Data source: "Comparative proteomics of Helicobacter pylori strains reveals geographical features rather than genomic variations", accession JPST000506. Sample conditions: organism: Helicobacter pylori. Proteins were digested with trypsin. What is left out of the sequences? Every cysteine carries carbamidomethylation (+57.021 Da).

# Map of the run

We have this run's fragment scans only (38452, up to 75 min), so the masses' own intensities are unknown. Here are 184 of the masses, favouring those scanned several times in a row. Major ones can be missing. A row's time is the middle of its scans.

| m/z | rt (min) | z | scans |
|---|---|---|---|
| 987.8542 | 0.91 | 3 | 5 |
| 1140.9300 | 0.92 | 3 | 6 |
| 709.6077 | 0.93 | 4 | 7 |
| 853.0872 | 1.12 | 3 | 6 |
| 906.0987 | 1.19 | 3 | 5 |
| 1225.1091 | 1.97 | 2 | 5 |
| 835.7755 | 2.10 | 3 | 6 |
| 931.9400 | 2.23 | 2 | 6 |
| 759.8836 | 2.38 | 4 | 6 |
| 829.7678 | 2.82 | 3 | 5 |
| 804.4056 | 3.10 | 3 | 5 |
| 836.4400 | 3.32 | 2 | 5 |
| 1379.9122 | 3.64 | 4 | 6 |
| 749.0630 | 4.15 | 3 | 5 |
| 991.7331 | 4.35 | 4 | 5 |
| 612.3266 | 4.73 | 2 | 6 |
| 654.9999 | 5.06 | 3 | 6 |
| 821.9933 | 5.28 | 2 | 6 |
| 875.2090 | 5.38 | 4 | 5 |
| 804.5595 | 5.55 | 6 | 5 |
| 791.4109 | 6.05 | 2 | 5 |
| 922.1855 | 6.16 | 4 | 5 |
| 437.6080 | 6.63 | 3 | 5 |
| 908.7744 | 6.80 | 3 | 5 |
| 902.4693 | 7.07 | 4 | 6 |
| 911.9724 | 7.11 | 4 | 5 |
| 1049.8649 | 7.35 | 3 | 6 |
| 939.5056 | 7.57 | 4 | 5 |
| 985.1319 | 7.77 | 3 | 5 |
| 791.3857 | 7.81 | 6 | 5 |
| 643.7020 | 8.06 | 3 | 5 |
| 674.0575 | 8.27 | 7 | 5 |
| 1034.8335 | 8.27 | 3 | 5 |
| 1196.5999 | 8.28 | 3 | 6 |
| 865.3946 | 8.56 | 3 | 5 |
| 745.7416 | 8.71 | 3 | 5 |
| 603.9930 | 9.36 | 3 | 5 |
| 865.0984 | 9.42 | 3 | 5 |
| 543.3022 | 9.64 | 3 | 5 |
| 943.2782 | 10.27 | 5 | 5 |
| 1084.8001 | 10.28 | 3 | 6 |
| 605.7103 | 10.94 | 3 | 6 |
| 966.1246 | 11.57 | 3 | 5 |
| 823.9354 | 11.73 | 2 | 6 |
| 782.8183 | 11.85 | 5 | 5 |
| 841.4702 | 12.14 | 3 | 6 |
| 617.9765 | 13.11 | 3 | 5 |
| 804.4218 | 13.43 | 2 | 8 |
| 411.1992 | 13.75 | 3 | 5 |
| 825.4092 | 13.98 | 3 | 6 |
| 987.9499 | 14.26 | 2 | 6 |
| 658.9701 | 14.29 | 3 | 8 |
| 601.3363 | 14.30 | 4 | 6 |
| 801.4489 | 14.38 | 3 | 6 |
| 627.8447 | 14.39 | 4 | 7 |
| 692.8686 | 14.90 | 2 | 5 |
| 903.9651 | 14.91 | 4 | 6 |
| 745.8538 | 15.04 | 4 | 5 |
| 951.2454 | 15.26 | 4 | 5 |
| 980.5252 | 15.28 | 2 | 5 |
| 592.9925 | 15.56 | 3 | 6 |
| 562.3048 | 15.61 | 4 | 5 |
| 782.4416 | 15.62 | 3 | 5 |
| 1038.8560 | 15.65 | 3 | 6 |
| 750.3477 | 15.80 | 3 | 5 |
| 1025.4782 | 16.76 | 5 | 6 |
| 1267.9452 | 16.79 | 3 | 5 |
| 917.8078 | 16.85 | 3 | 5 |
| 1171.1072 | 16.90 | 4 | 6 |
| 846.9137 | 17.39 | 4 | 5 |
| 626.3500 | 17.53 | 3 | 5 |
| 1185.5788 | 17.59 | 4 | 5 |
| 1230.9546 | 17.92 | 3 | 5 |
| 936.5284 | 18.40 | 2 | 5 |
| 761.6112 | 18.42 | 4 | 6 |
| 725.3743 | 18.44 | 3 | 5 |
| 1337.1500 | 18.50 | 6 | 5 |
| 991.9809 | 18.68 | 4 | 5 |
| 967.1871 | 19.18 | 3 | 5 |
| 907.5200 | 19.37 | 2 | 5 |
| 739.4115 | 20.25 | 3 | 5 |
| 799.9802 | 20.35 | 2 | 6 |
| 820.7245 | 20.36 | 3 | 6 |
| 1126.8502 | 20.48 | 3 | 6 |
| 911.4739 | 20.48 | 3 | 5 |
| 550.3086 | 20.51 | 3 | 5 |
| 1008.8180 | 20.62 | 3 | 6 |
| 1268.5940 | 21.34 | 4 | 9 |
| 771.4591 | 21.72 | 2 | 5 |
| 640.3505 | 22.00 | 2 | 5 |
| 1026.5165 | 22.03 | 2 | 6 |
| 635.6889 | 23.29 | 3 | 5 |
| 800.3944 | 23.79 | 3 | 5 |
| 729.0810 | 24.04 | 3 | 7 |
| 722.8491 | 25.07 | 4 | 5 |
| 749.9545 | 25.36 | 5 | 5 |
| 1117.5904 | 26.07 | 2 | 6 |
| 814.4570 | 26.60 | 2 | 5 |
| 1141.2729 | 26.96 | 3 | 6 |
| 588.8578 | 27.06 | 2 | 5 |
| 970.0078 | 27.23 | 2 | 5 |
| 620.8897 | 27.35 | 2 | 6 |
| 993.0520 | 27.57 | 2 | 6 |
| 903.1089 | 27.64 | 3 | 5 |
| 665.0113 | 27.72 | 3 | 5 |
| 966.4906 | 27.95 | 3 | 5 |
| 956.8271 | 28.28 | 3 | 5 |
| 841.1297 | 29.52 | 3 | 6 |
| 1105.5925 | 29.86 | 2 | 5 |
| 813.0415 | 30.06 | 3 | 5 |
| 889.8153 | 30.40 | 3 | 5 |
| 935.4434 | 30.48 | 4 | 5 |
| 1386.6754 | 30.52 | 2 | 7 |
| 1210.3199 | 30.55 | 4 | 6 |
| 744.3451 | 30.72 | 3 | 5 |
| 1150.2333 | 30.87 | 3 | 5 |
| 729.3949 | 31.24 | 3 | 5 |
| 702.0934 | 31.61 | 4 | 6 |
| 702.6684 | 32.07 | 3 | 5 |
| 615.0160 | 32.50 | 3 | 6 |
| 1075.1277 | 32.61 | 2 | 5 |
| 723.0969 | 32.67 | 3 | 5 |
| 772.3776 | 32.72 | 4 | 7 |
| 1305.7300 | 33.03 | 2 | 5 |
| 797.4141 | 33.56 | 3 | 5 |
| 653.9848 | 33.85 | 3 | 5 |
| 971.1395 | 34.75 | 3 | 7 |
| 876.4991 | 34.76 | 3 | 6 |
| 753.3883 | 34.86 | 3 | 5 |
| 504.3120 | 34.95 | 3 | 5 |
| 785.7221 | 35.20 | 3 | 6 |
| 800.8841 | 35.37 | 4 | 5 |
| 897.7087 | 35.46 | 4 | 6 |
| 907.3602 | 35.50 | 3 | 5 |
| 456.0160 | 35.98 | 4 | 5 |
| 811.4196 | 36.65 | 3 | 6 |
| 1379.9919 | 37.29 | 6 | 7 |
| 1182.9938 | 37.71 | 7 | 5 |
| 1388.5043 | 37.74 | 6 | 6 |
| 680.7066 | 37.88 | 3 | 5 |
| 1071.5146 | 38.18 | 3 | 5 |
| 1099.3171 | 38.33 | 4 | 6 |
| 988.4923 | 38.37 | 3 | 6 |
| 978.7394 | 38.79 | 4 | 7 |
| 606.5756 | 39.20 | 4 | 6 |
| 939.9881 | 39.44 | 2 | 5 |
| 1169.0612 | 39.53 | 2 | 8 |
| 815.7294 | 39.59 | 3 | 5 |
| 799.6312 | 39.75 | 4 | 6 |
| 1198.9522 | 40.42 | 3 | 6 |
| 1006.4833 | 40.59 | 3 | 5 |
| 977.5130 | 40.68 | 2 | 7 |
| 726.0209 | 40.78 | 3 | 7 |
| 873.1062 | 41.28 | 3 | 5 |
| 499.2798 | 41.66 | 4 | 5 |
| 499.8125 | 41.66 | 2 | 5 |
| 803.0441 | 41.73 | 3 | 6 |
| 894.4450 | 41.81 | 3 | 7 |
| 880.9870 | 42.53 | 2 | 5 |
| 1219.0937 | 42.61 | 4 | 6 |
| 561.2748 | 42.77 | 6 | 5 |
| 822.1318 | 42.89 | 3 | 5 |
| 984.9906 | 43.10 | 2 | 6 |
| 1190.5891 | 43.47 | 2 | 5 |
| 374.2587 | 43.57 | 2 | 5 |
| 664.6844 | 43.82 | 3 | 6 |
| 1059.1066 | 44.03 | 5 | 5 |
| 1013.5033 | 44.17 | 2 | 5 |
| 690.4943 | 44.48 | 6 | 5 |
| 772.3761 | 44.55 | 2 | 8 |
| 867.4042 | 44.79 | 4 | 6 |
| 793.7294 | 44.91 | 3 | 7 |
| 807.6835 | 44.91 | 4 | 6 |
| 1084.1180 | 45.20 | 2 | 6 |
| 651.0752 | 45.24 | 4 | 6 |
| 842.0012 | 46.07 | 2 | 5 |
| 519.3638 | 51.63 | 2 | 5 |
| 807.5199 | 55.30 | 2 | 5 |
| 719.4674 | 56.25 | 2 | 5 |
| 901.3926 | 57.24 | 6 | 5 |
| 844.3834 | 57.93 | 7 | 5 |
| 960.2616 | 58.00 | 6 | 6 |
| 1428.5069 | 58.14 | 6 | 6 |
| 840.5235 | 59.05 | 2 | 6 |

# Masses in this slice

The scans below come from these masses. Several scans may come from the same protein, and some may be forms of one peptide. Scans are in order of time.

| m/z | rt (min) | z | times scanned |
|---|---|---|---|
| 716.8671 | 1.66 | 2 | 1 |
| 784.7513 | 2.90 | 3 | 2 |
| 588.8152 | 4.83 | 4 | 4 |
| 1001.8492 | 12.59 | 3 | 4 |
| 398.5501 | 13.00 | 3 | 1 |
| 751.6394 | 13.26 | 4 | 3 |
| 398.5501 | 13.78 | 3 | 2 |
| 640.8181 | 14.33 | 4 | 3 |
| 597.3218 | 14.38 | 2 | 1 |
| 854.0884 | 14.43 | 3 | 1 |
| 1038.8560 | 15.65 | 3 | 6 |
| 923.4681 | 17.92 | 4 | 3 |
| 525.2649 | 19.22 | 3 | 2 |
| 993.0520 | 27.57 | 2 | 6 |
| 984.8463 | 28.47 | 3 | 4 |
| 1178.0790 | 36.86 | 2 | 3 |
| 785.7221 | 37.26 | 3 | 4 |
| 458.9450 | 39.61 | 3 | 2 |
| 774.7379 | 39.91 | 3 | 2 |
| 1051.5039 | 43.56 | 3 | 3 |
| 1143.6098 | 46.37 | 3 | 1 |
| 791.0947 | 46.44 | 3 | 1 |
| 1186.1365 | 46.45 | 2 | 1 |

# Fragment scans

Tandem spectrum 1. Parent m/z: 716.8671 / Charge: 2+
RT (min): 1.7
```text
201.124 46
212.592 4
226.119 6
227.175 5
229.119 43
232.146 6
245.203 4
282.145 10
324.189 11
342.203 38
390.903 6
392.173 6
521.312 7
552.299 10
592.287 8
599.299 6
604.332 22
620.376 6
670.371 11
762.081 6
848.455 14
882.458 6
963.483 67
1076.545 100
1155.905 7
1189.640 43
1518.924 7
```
Top candidate: unknown

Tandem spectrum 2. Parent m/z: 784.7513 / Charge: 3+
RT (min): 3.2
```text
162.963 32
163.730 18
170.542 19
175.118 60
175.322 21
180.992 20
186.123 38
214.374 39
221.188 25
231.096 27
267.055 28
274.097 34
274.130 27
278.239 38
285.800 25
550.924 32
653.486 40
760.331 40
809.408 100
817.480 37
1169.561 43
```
Top candidate: GKTELIHYIKSCLASLFTDR
Match confidence: toss-up
Peak annotations: y1 (175.118), b2 (186.123), y7 (809.408), y10 (1169.561)

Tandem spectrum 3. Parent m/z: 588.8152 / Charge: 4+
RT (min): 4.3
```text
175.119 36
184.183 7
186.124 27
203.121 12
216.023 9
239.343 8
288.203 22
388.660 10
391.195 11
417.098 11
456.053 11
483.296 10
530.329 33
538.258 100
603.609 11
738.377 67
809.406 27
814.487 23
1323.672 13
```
Top candidate: GKTELIHYIKSCLASLFTDR
Match confidence: very likely
Peak annotations: y1 (175.119), b2 (186.124), y3 (391.195), y4 (538.258), y6 (738.377), y7 (809.406)

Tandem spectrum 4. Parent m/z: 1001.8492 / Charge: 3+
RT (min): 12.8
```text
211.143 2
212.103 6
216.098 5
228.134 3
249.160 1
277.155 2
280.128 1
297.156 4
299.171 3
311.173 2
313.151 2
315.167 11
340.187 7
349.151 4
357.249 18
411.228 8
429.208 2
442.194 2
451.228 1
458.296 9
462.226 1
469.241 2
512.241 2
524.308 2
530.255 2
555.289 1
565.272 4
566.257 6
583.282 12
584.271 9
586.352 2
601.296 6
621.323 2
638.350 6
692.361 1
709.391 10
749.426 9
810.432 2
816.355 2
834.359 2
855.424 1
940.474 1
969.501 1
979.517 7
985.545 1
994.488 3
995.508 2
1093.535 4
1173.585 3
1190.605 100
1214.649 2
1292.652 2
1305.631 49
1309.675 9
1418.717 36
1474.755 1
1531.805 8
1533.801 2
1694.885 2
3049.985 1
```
Top candidate: NSINTAPLEALNAYLLDPNTEYQTPLK
Match confidence: toss-up
Alternative assignments: NSINTAPLEALNAYLIDPNTEYQTPLK [toss-up]
Peak annotations for the leading candidate: int. PL (211.143), int. PN (212.103), int. NT (216.098), int. IN (228.134), int. YL-CO (249.160), int. YL (277.155), b3-H2O (297.156), int. ALN (299.171), int. PNT (313.151), b3 (315.167), int. PLE (340.187), int. NAY (349.151), y3 (357.249), b4 (429.208), int. PNTE (442.194), y4 (458.296), b5-H2O (512.241), int. PLEAL (524.308), b5 (530.255), b6-H2O (583.282), b6-NH3 (584.271), y5 (586.352), b6 (601.296), int. PLEALN (638.350), y6 (749.426), b9 (940.474), y8 (979.517), b10-NH3 (994.488), y9 (1093.535), y10-NH3 (1173.585), y10 (1190.605), b13-NH3 (1292.652), y11 (1305.631), b13 (1309.675), y12 (1418.717), y13 (1531.805), y14 (1694.885)

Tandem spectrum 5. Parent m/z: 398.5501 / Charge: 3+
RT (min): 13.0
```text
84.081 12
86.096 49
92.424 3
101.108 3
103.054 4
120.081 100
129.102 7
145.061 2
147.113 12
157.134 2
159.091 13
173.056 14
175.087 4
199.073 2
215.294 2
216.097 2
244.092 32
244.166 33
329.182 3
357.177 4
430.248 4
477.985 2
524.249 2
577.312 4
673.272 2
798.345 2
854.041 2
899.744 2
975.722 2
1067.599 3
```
Top candidate: N[+0.9840]GAILFFWPK
Match confidence: near certain
Peak annotations: immonium K-NH3 (84.081), immonium L/I (86.096), immonium K (101.108), immonium F (120.081), y1-H2O (129.102), a2 (145.061), y1 (147.113), immonium W (159.091), b2 (173.056), a3 (216.097), b3 (244.092), y2 (244.166), a4 (329.182), b4 (357.177), y3 (430.248), y4 (577.312)

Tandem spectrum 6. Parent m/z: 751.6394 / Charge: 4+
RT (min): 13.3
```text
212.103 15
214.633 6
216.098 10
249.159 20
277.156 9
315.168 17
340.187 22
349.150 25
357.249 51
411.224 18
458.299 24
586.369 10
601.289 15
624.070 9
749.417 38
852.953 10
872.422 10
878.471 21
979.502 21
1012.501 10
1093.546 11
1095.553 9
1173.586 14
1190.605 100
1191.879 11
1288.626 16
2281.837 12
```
Top candidate: NSINTAPLEALNAYLLDPNTEYQTPLK
Match confidence: toss-up
Alternative assignments: NSINTAPLEALNAYLIDPNTEYQTPLK [toss-up]
Peak annotations for the leading candidate: int. PN (212.103), int. NT (216.098), int. YL-CO (249.159), int. YL (277.156), b3 (315.168), int. PLE (340.187), int. NAY (349.150), y3 (357.249), int. APLE (411.224), y4 (458.299), b6 (601.289), y6 (749.417), y7 (878.471), y8 (979.502), y9 (1093.546), y10-NH3 (1173.586), y10 (1190.605), y11-NH3 (1288.626)

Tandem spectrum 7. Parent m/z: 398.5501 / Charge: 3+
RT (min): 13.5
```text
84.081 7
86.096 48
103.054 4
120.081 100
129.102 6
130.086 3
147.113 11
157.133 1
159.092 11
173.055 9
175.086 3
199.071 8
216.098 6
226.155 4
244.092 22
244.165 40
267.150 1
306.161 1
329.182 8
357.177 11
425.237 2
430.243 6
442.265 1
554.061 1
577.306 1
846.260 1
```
Same precursor as scan 5. The peaks in common include scan 5's b2, b3, b4, y1, y2, y3 and y4.
Top candidate: N[+0.9840]GAILFFWPK
Match confidence: near certain
Peak annotations: immonium K-NH3 (84.081), immonium L/I (86.096), immonium F (120.081), y1-H2O (129.102), y1-NH3 (130.086), y1 (147.113), immonium W (159.092), b2 (173.055), a3 (216.098), y2-H2O (226.155), b3 (244.092), y2 (244.165), a4 (329.182), b4 (357.177), y3 (430.243), y4 (577.306)

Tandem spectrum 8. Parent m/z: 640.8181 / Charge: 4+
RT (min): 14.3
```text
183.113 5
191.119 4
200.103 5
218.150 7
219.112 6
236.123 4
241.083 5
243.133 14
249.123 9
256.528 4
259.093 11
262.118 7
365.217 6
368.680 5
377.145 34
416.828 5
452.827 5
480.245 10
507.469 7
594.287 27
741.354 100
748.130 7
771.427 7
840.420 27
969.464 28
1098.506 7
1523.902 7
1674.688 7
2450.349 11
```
Top candidate: AQLHHAIMSSSSVIEEVFNDFAK
Match confidence: likely
Alternative assignments: AQLHHAIM[+15.9949]SASSVIEEVFNDFAK [long shot]
Peak annotations for the leading candidate: y3++ (183.113), int. FA-CO (191.119), b2 (200.103), y2 (218.150), int. FA (219.112), int. EE-H2O (241.083), int. IE (243.133), int. EE (259.093), int. FN (262.118), y3 (365.217), int. FND (377.145), y4 (480.245), y5 (594.287), y6 (741.354), b7 (771.427), y7 (840.420), y8 (969.464), y9 (1098.506)

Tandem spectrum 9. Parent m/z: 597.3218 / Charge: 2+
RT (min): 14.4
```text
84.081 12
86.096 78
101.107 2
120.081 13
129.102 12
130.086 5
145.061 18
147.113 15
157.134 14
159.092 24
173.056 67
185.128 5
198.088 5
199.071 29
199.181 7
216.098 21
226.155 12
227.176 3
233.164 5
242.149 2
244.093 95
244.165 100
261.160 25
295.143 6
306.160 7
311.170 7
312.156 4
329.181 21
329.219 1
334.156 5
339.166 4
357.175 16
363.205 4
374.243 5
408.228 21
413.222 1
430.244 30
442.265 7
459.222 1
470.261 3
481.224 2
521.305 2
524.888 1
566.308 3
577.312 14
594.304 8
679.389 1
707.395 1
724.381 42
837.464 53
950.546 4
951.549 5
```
Same neutral mass as scan 5, at another charge. Shared peaks include that scan's b2, b3, b4, y1, y2, y3 and y4.
Top candidate: N[+0.9840]GAILFFWPK
Match confidence: near certain
Peak annotations: immonium K-NH3 (84.081), immonium L/I (86.096), immonium K (101.107), immonium F (120.081), y1-H2O (129.102), y1-NH3 (130.086), a2 (145.061), y1 (147.113), int. AI-CO (157.134), immonium W (159.092), b2 (173.056), int. AI (185.128), int. IL-CO (199.181), a3 (216.098), y2-H2O (226.155), int. IL (227.176), int. LF-CO (233.164), int. GAI (242.149), b3 (244.093), y2 (244.165), int. LF (261.160), int. FF (295.143), int. FW-CO (306.160), a4 (329.181), int. FW (334.156), b4-H2O (339.166), b4 (357.175), int. ILF (374.243), int. LFF (408.228), y3-NH3 (413.222), y3 (430.244), a5 (442.265), b5 (470.261), int. FFW (481.224), y4 (577.312), int. LFFW (594.304), y5 (724.381), y6 (837.464), y7 (950.546)

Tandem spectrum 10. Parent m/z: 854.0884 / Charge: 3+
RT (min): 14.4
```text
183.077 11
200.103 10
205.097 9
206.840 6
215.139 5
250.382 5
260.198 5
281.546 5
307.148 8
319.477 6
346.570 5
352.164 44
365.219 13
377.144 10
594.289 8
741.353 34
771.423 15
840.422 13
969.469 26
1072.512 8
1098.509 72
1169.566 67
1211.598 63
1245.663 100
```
Top candidate: AQLHHAIMSSSSVIEEVFNDFAK
Match confidence: likely
Alternative assignments: AQLHHAIM[+15.9949]SASSVIEEVFNDFAK [long shot]
Peak annotations for the leading candidate: b2-NH3 (183.077), b2 (200.103), y3 (365.219), int. FND (377.144), y5 (594.289), y6 (741.353), b7 (771.423), y7 (840.422), y8 (969.469), y9 (1098.509), y10 (1211.598)

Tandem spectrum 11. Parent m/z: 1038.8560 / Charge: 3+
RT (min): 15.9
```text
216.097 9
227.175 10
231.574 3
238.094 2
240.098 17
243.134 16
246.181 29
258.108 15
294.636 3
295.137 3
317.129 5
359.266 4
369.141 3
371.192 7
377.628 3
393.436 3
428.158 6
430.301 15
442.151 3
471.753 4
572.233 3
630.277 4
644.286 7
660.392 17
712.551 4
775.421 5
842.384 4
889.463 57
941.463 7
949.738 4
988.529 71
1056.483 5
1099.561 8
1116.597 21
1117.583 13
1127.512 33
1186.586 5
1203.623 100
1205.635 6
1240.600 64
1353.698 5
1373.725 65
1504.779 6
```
Top candidate: LLEEQGGDVDALIEQMGLSQVNDTEAIVK
Match confidence: near certain
Peak annotations: int. SQ (216.097), b2 (227.175), int. EQ-H2O (240.098), int. LE (243.134), y2 (246.181), int. EQ (258.108), int. QMG (317.129), y3 (359.266), int. IEQ (371.192), y4 (430.301), y6 (660.392), y7 (775.421), b8 (842.384), y8 (889.463), b9 (941.463), y9 (988.529), b10 (1056.483), y10-NH3 (1099.561), y10 (1116.597), b11 (1127.512), y11-NH3 (1186.586), y11 (1203.623), b12 (1240.600), b13 (1353.698), y13 (1373.725), y14 (1504.779)

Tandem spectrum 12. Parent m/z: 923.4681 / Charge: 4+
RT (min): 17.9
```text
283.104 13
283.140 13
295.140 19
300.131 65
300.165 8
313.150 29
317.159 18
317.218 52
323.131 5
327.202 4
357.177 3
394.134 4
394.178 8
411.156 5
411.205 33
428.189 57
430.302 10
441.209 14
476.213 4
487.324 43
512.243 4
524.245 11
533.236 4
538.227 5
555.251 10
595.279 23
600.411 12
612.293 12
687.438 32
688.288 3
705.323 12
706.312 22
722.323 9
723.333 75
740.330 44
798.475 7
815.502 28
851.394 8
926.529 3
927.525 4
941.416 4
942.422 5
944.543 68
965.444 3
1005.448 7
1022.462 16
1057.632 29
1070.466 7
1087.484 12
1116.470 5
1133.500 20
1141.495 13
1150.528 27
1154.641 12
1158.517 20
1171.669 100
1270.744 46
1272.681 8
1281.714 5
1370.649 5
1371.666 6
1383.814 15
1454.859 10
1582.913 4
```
Top candidate: none found

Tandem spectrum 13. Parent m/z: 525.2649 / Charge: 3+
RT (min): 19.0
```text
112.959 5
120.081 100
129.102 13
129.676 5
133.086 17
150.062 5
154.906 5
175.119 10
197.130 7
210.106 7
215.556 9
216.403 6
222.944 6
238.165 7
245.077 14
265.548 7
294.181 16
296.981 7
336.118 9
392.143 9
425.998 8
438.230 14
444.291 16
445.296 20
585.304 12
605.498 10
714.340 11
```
Top candidate: ELDEFLLEFGSFK
Match confidence: very likely
Peak annotations: immonium F (120.081), y1-H2O (129.102), int. DE (245.077), y2 (294.181), int. DEF (392.143), y4 (438.230), y5 (585.304), y6 (714.340)

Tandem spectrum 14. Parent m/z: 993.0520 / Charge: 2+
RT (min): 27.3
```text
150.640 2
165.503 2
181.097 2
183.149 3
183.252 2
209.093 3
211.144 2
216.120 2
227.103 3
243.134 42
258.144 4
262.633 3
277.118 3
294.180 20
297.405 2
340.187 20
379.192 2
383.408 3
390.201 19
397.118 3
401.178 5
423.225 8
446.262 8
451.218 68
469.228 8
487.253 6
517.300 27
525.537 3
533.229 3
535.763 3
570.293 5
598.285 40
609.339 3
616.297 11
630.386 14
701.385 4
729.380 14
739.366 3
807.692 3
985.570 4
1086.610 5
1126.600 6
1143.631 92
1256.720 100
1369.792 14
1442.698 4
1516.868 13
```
Top candidate: EPLEFIIGTNQIIAGLEK
Match confidence: near certain
Peak annotations: int. PL-CO (183.149), b2-H2O (209.093), int. PL (211.144), b2 (227.103), int. LE (243.134), y2-H2O (258.144), int. EF (277.118), b3 (340.187), int. LEF (390.201), int. GTNQ (401.178), y4 (446.262), b4-H2O (451.218), b4 (469.228), int. PLEF (487.253), y5 (517.300), b5-H2O (598.285), b5 (616.297), y6 (630.386), a6 (701.385), b6 (729.380), y9 (985.570), y10 (1086.610), y11-NH3 (1126.600), y11 (1143.631), y12 (1256.720), y13 (1369.792), y14 (1516.868)

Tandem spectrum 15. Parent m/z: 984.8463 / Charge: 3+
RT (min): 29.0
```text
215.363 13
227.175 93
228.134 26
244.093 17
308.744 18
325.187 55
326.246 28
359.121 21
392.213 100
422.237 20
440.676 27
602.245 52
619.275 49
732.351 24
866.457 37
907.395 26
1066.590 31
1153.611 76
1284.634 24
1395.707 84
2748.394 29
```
Top candidate: IDNEFIINPSTSLLNQSSLDLFVSGTK
Match confidence: very likely
Peak annotations: int. II (227.175), int. IN (228.134), int. NE (244.093), int. INP (325.187), int. DNE (359.121), y4 (392.213), b5-NH3 (602.245), b5 (619.275), b6 (732.351), y8 (866.457), y10 (1066.590), y11 (1153.611), y13 (1395.707)

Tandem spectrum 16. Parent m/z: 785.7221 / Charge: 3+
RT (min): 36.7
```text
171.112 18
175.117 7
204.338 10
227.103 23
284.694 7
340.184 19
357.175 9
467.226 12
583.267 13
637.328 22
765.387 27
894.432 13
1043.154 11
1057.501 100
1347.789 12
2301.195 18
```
Top candidate: GLADIFPEINEVYEQGLYER
Match confidence: very likely
Peak annotations: b2 (171.112), y1 (175.117), int. PE (227.103), int. PEI (340.184), b4 (357.175), y3 (467.226), int. PEINE (583.267), y5 (637.328), y6 (765.387), y7 (894.432), y8 (1057.501)

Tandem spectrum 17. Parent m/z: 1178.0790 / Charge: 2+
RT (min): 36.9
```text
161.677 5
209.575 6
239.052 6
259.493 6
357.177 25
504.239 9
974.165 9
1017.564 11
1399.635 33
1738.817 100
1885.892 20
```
Top candidate: GLADIFPEINEVYEQGLYER
Match confidence: toss-up
Peak annotations: b4 (357.177), y11 (1399.635), y14 (1738.817), y15 (1885.892)

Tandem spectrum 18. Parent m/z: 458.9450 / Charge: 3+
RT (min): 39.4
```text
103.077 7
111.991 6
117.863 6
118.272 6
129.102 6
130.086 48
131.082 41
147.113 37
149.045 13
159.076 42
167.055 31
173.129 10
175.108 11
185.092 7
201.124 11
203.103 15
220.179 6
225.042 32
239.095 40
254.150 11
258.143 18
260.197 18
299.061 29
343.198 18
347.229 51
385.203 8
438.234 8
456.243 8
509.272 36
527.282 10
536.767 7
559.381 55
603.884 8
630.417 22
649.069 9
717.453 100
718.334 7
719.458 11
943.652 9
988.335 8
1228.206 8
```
Top candidate: TTLSAAISAVLSLK
Match confidence: near certain
Peak annotations: y1-H2O (129.102), y1-NH3 (130.086), int. SA-CO (131.082), y1 (147.113), int. SA (159.076), int. LS-CO (173.129), a2 (175.108), b2-H2O (185.092), int. LS (201.124), b2 (203.103), int. SAV (258.143), y2 (260.197), int. LSAA (343.198), y3 (347.229), b4-H2O (385.203), b5-H2O (456.243), b6-H2O (527.282), y5 (559.381), y6 (630.417), y7 (717.453)

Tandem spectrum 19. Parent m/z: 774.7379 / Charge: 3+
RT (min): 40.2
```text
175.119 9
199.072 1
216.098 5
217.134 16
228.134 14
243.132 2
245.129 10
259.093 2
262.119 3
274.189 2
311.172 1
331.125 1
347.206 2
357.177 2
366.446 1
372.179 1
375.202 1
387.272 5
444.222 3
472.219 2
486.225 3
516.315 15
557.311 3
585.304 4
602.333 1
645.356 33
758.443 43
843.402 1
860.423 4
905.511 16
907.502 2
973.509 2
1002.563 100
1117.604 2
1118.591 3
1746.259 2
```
Top candidate: ENLEVEDFFVISDLRELVR
Match confidence: very likely
Peak annotations: y1 (175.119), a2 (216.098), y2 (274.189), b3 (357.177), y3 (387.272), b4 (486.225), y4 (516.315)

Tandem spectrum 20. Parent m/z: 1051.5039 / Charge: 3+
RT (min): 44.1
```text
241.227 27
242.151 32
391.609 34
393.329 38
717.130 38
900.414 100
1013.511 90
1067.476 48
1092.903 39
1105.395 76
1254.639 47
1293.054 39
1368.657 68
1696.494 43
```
Top candidate: AHSNVYDLLLQVMDNATLSDNSGNQASFK
Match confidence: toss-up
Peak annotations: int. LQ (242.151), b8 (900.414), b9 (1013.511), y10 (1067.476), b11 (1254.639), y13 (1368.657)

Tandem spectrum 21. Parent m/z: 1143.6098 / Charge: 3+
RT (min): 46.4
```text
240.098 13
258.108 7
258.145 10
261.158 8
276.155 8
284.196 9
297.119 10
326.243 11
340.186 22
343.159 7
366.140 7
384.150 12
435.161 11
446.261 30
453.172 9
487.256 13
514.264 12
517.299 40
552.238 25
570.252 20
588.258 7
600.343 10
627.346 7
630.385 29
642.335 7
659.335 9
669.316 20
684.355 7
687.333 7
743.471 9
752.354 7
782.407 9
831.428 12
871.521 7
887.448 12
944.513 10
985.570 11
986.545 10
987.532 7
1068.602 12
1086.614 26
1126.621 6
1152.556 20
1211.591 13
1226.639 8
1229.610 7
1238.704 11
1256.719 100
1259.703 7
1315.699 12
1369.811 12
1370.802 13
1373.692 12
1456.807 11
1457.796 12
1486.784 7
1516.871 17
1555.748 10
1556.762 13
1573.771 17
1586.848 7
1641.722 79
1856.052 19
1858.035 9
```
Relative to scan 14, this peptide measures about 1443.72 Da heavier. The peaks in common include that scan's y4, y5, y6, y9, y10, y12, y13 and y14.
Top candidate: EQGSSVVLDSNISKEPLEFIIGTNQIIAGLEK
Match confidence: near certain
Peak annotations: b2-H2O (240.098), b2 (258.108), y2-H2O (258.145), int. FI (261.158), y2 (276.155), int. IIG (284.196), b3-H2O (297.119), int. EPL (340.186), b4-H2O (384.150), y4 (446.261), int. PLEF (487.256), y5 (517.299), b6-H2O (570.252), b6 (588.258), int. PLEFI (600.343), y6 (630.385), a7 (659.335), b7-H2O (669.316), b7 (687.333), y7 (743.471), b8-H2O (782.407), y8 (871.521), y9 (985.570), y10-H2O (1068.602), y10 (1086.614), y11-NH3 (1126.621), b12-H2O (1211.591), b12 (1229.610), y12-H2O (1238.704), y12 (1256.719), y13 (1369.811), y14 (1516.871), b15-H2O (1555.748), b15-NH3 (1556.762), b15 (1573.771), y17 (1856.052)

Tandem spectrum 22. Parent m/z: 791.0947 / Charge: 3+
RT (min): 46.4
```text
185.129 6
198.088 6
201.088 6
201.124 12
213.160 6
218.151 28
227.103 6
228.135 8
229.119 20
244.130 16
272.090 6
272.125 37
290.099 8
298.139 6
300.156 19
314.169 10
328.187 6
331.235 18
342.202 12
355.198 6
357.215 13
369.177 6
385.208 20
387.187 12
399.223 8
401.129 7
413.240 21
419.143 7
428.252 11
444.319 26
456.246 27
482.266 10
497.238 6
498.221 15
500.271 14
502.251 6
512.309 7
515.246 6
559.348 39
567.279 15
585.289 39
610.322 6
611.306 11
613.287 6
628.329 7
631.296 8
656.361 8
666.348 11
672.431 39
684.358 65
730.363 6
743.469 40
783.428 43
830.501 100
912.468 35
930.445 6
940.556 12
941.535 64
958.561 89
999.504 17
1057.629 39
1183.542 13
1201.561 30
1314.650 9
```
Top candidate: N[+0.9840]GVLAEVVESSDLVQSAIDLIAK
Match confidence: near certain
Peak annotations: int. LA (185.129), int. AE (201.088), y2-NH3 (201.124), int. VL (213.160), y2 (218.151), int. VQ (228.135), int. EV (229.119), a3 (244.130), int. SSD-H2O (272.090), b3 (272.125), int. SSD (290.099), int. AEV (300.156), int. LAE (314.169), int. EVV (328.187), y3 (331.235), int. IDL (342.202), a4 (357.215), b4 (385.208), int. SAID (387.187), int. AEVV (399.223), int. VLAE (413.240), int. ESSD (419.143), a5 (428.252), y4 (444.319), b5 (456.246), y5 (559.348), b6-H2O (567.279), b6 (585.289), a7 (656.361), b7-H2O (666.348), y6 (672.431), b7 (684.358), y7 (743.469), b8 (783.428), y8 (830.501), b9 (912.468), y9-H2O (940.556), y9-NH3 (941.535), y9 (958.561), b10 (999.504), y10 (1057.629), b12-H2O (1183.542), b12 (1201.561), b13 (1314.650)

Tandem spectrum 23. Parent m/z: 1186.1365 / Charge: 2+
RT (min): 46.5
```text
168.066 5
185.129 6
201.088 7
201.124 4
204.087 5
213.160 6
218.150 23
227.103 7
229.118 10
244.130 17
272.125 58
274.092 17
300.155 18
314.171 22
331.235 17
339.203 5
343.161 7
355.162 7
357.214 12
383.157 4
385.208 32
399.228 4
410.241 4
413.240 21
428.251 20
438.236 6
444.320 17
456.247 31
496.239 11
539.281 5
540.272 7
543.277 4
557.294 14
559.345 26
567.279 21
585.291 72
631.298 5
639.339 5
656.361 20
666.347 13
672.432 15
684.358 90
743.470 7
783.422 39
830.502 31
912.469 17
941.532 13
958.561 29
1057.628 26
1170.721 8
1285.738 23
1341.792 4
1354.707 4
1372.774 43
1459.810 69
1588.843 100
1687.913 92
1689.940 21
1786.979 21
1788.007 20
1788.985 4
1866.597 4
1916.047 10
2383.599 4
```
Same neutral mass as scan 22, in a different charge state and at about the same time. Shared peaks include that scan's y3, y4, y5, y6, y7, y8, y9 and y10.
Top candidate: N[+0.9840]GVLAEVVESSDLVQSAIDLIAK
Match confidence: near certain
Peak annotations: int. LA (185.129), int. AE (201.088), y2-NH3 (201.124), int. VL (213.160), y2 (218.150), int. EV (229.118), a3 (244.130), b3 (272.125), int. AEV (300.155), int. LAE (314.171), y3 (331.235), a4 (357.214), b4 (385.208), int. AEVV (399.228), int. VLAE (413.240), a5 (428.251), b5-H2O (438.236), y4 (444.320), b5 (456.247), a6 (557.294), y5 (559.345), b6-H2O (567.279), b6 (585.291), a7 (656.361), b7-H2O (666.347), y6 (672.432), b7 (684.358), y7 (743.470), b8 (783.422), y8 (830.502), b9 (912.469), y9-NH3 (941.532), y9 (958.561), y10 (1057.628), y11 (1170.721), y12 (1285.738), y13 (1372.774), y14 (1459.810), y15 (1588.843), y16 (1687.913), y17 (1786.979), y18 (1916.047)

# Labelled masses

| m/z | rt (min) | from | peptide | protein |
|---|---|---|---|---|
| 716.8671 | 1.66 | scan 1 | not assigned | - |
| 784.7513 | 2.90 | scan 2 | GKTELIHYIKSCLASLFTDR (uncertain) | ppsA, if the peptide is right |
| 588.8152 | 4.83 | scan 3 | GKTELIHYIKSCLASLFTDR | ppsA |
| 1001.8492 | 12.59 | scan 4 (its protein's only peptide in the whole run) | NSINTAPLEALNAYLLDPNTEYQTPLK (I or L uncertain) | tal (rests on one peptide) |
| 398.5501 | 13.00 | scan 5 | N[+0.9840]GAILFFWPK | 26 kDa antigen (Q93SI8) |
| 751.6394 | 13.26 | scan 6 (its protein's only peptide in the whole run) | NSINTAPLEALNAYLLDPNTEYQTPLK (I or L uncertain) | tal (rests on one peptide) |
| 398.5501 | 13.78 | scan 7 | N[+0.9840]GAILFFWPK | 26 kDa antigen (Q93SI8) |
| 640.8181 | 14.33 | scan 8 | AQLHHAIMSSSSVIEEVFNDFAK (uncertain) | a variant or close relative of 2-oxoacid:ferredoxin oxidoreductase subunit alpha (A0ABD7CCW7), if the peptide is right |
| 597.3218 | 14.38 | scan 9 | N[+0.9840]GAILFFWPK | 26 kDa antigen (Q93SI8) |
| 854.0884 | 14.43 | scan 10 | AQLHHAIMSSSSVIEEVFNDFAK (uncertain) | a variant or close relative of 2-oxoacid:ferredoxin oxidoreductase subunit alpha (A0ABD7CCW7), if the peptide is right |
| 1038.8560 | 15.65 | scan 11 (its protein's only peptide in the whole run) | LLEEQGGDVDALIEQMGLSQVNDTEAIVK | gatB (rests on one peptide) |
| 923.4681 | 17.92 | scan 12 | not assigned | - |
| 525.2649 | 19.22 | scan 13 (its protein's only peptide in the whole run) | ELDEFLLEFGSFK | Uncharacterized protein (A0A060CZL8) (rests on one peptide) |
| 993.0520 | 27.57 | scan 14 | EPLEFIIGTNQIIAGLEK | Peptidyl-prolyl cis-trans isomerase (A0A439CBQ8) |
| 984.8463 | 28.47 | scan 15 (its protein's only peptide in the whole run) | IDNEFIINPSTSLLNQSSLDLFVSGTK | pnp (rests on one peptide) |
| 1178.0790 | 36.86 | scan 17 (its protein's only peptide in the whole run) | GLADIFPEINEVYEQGLYER (uncertain) | parB, if the peptide is right (rests on one peptide) |
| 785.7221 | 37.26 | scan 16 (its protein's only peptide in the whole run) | GLADIFPEINEVYEQGLYER | parB (rests on one peptide) |
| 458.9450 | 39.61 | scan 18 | TTLSAAISAVLSLK | tuf |
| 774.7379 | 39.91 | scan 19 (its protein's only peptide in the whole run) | ENLEVEDFFVISDLRELVR | ATP-binding protein (A0ABD6QZ46) (rests on one peptide) |
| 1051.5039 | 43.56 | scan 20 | AHSNVYDLLLQVMDNATLSDNSGNQASFK (uncertain) | a variant or close relative of Chaperone protein ClpB (A0AAW8XIA8), if the peptide is right |
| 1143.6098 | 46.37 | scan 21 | EQGSSVVLDSNISKEPLEFIIGTNQIIAGLEK | Peptidyl-prolyl cis-trans isomerase (A0A439CBQ8) |
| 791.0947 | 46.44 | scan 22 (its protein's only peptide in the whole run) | N[+0.9840]GVLAEVVESSDLVQSAIDLIAK | Aminopeptidase P family protein (A0AAE7P767) (rests on one peptide) |
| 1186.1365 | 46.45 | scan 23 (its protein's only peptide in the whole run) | N[+0.9840]GVLAEVVESSDLVQSAIDLIAK | Aminopeptidase P family protein (A0AAE7P767) (rests on one peptide) |

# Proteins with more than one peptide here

- Scans 14 and 21: 2 peptides of Peptidyl-prolyl cis-trans isomerase (HK440_06245, A0A439CBQ8). These scans cover residues 21-52 of its 185 residues.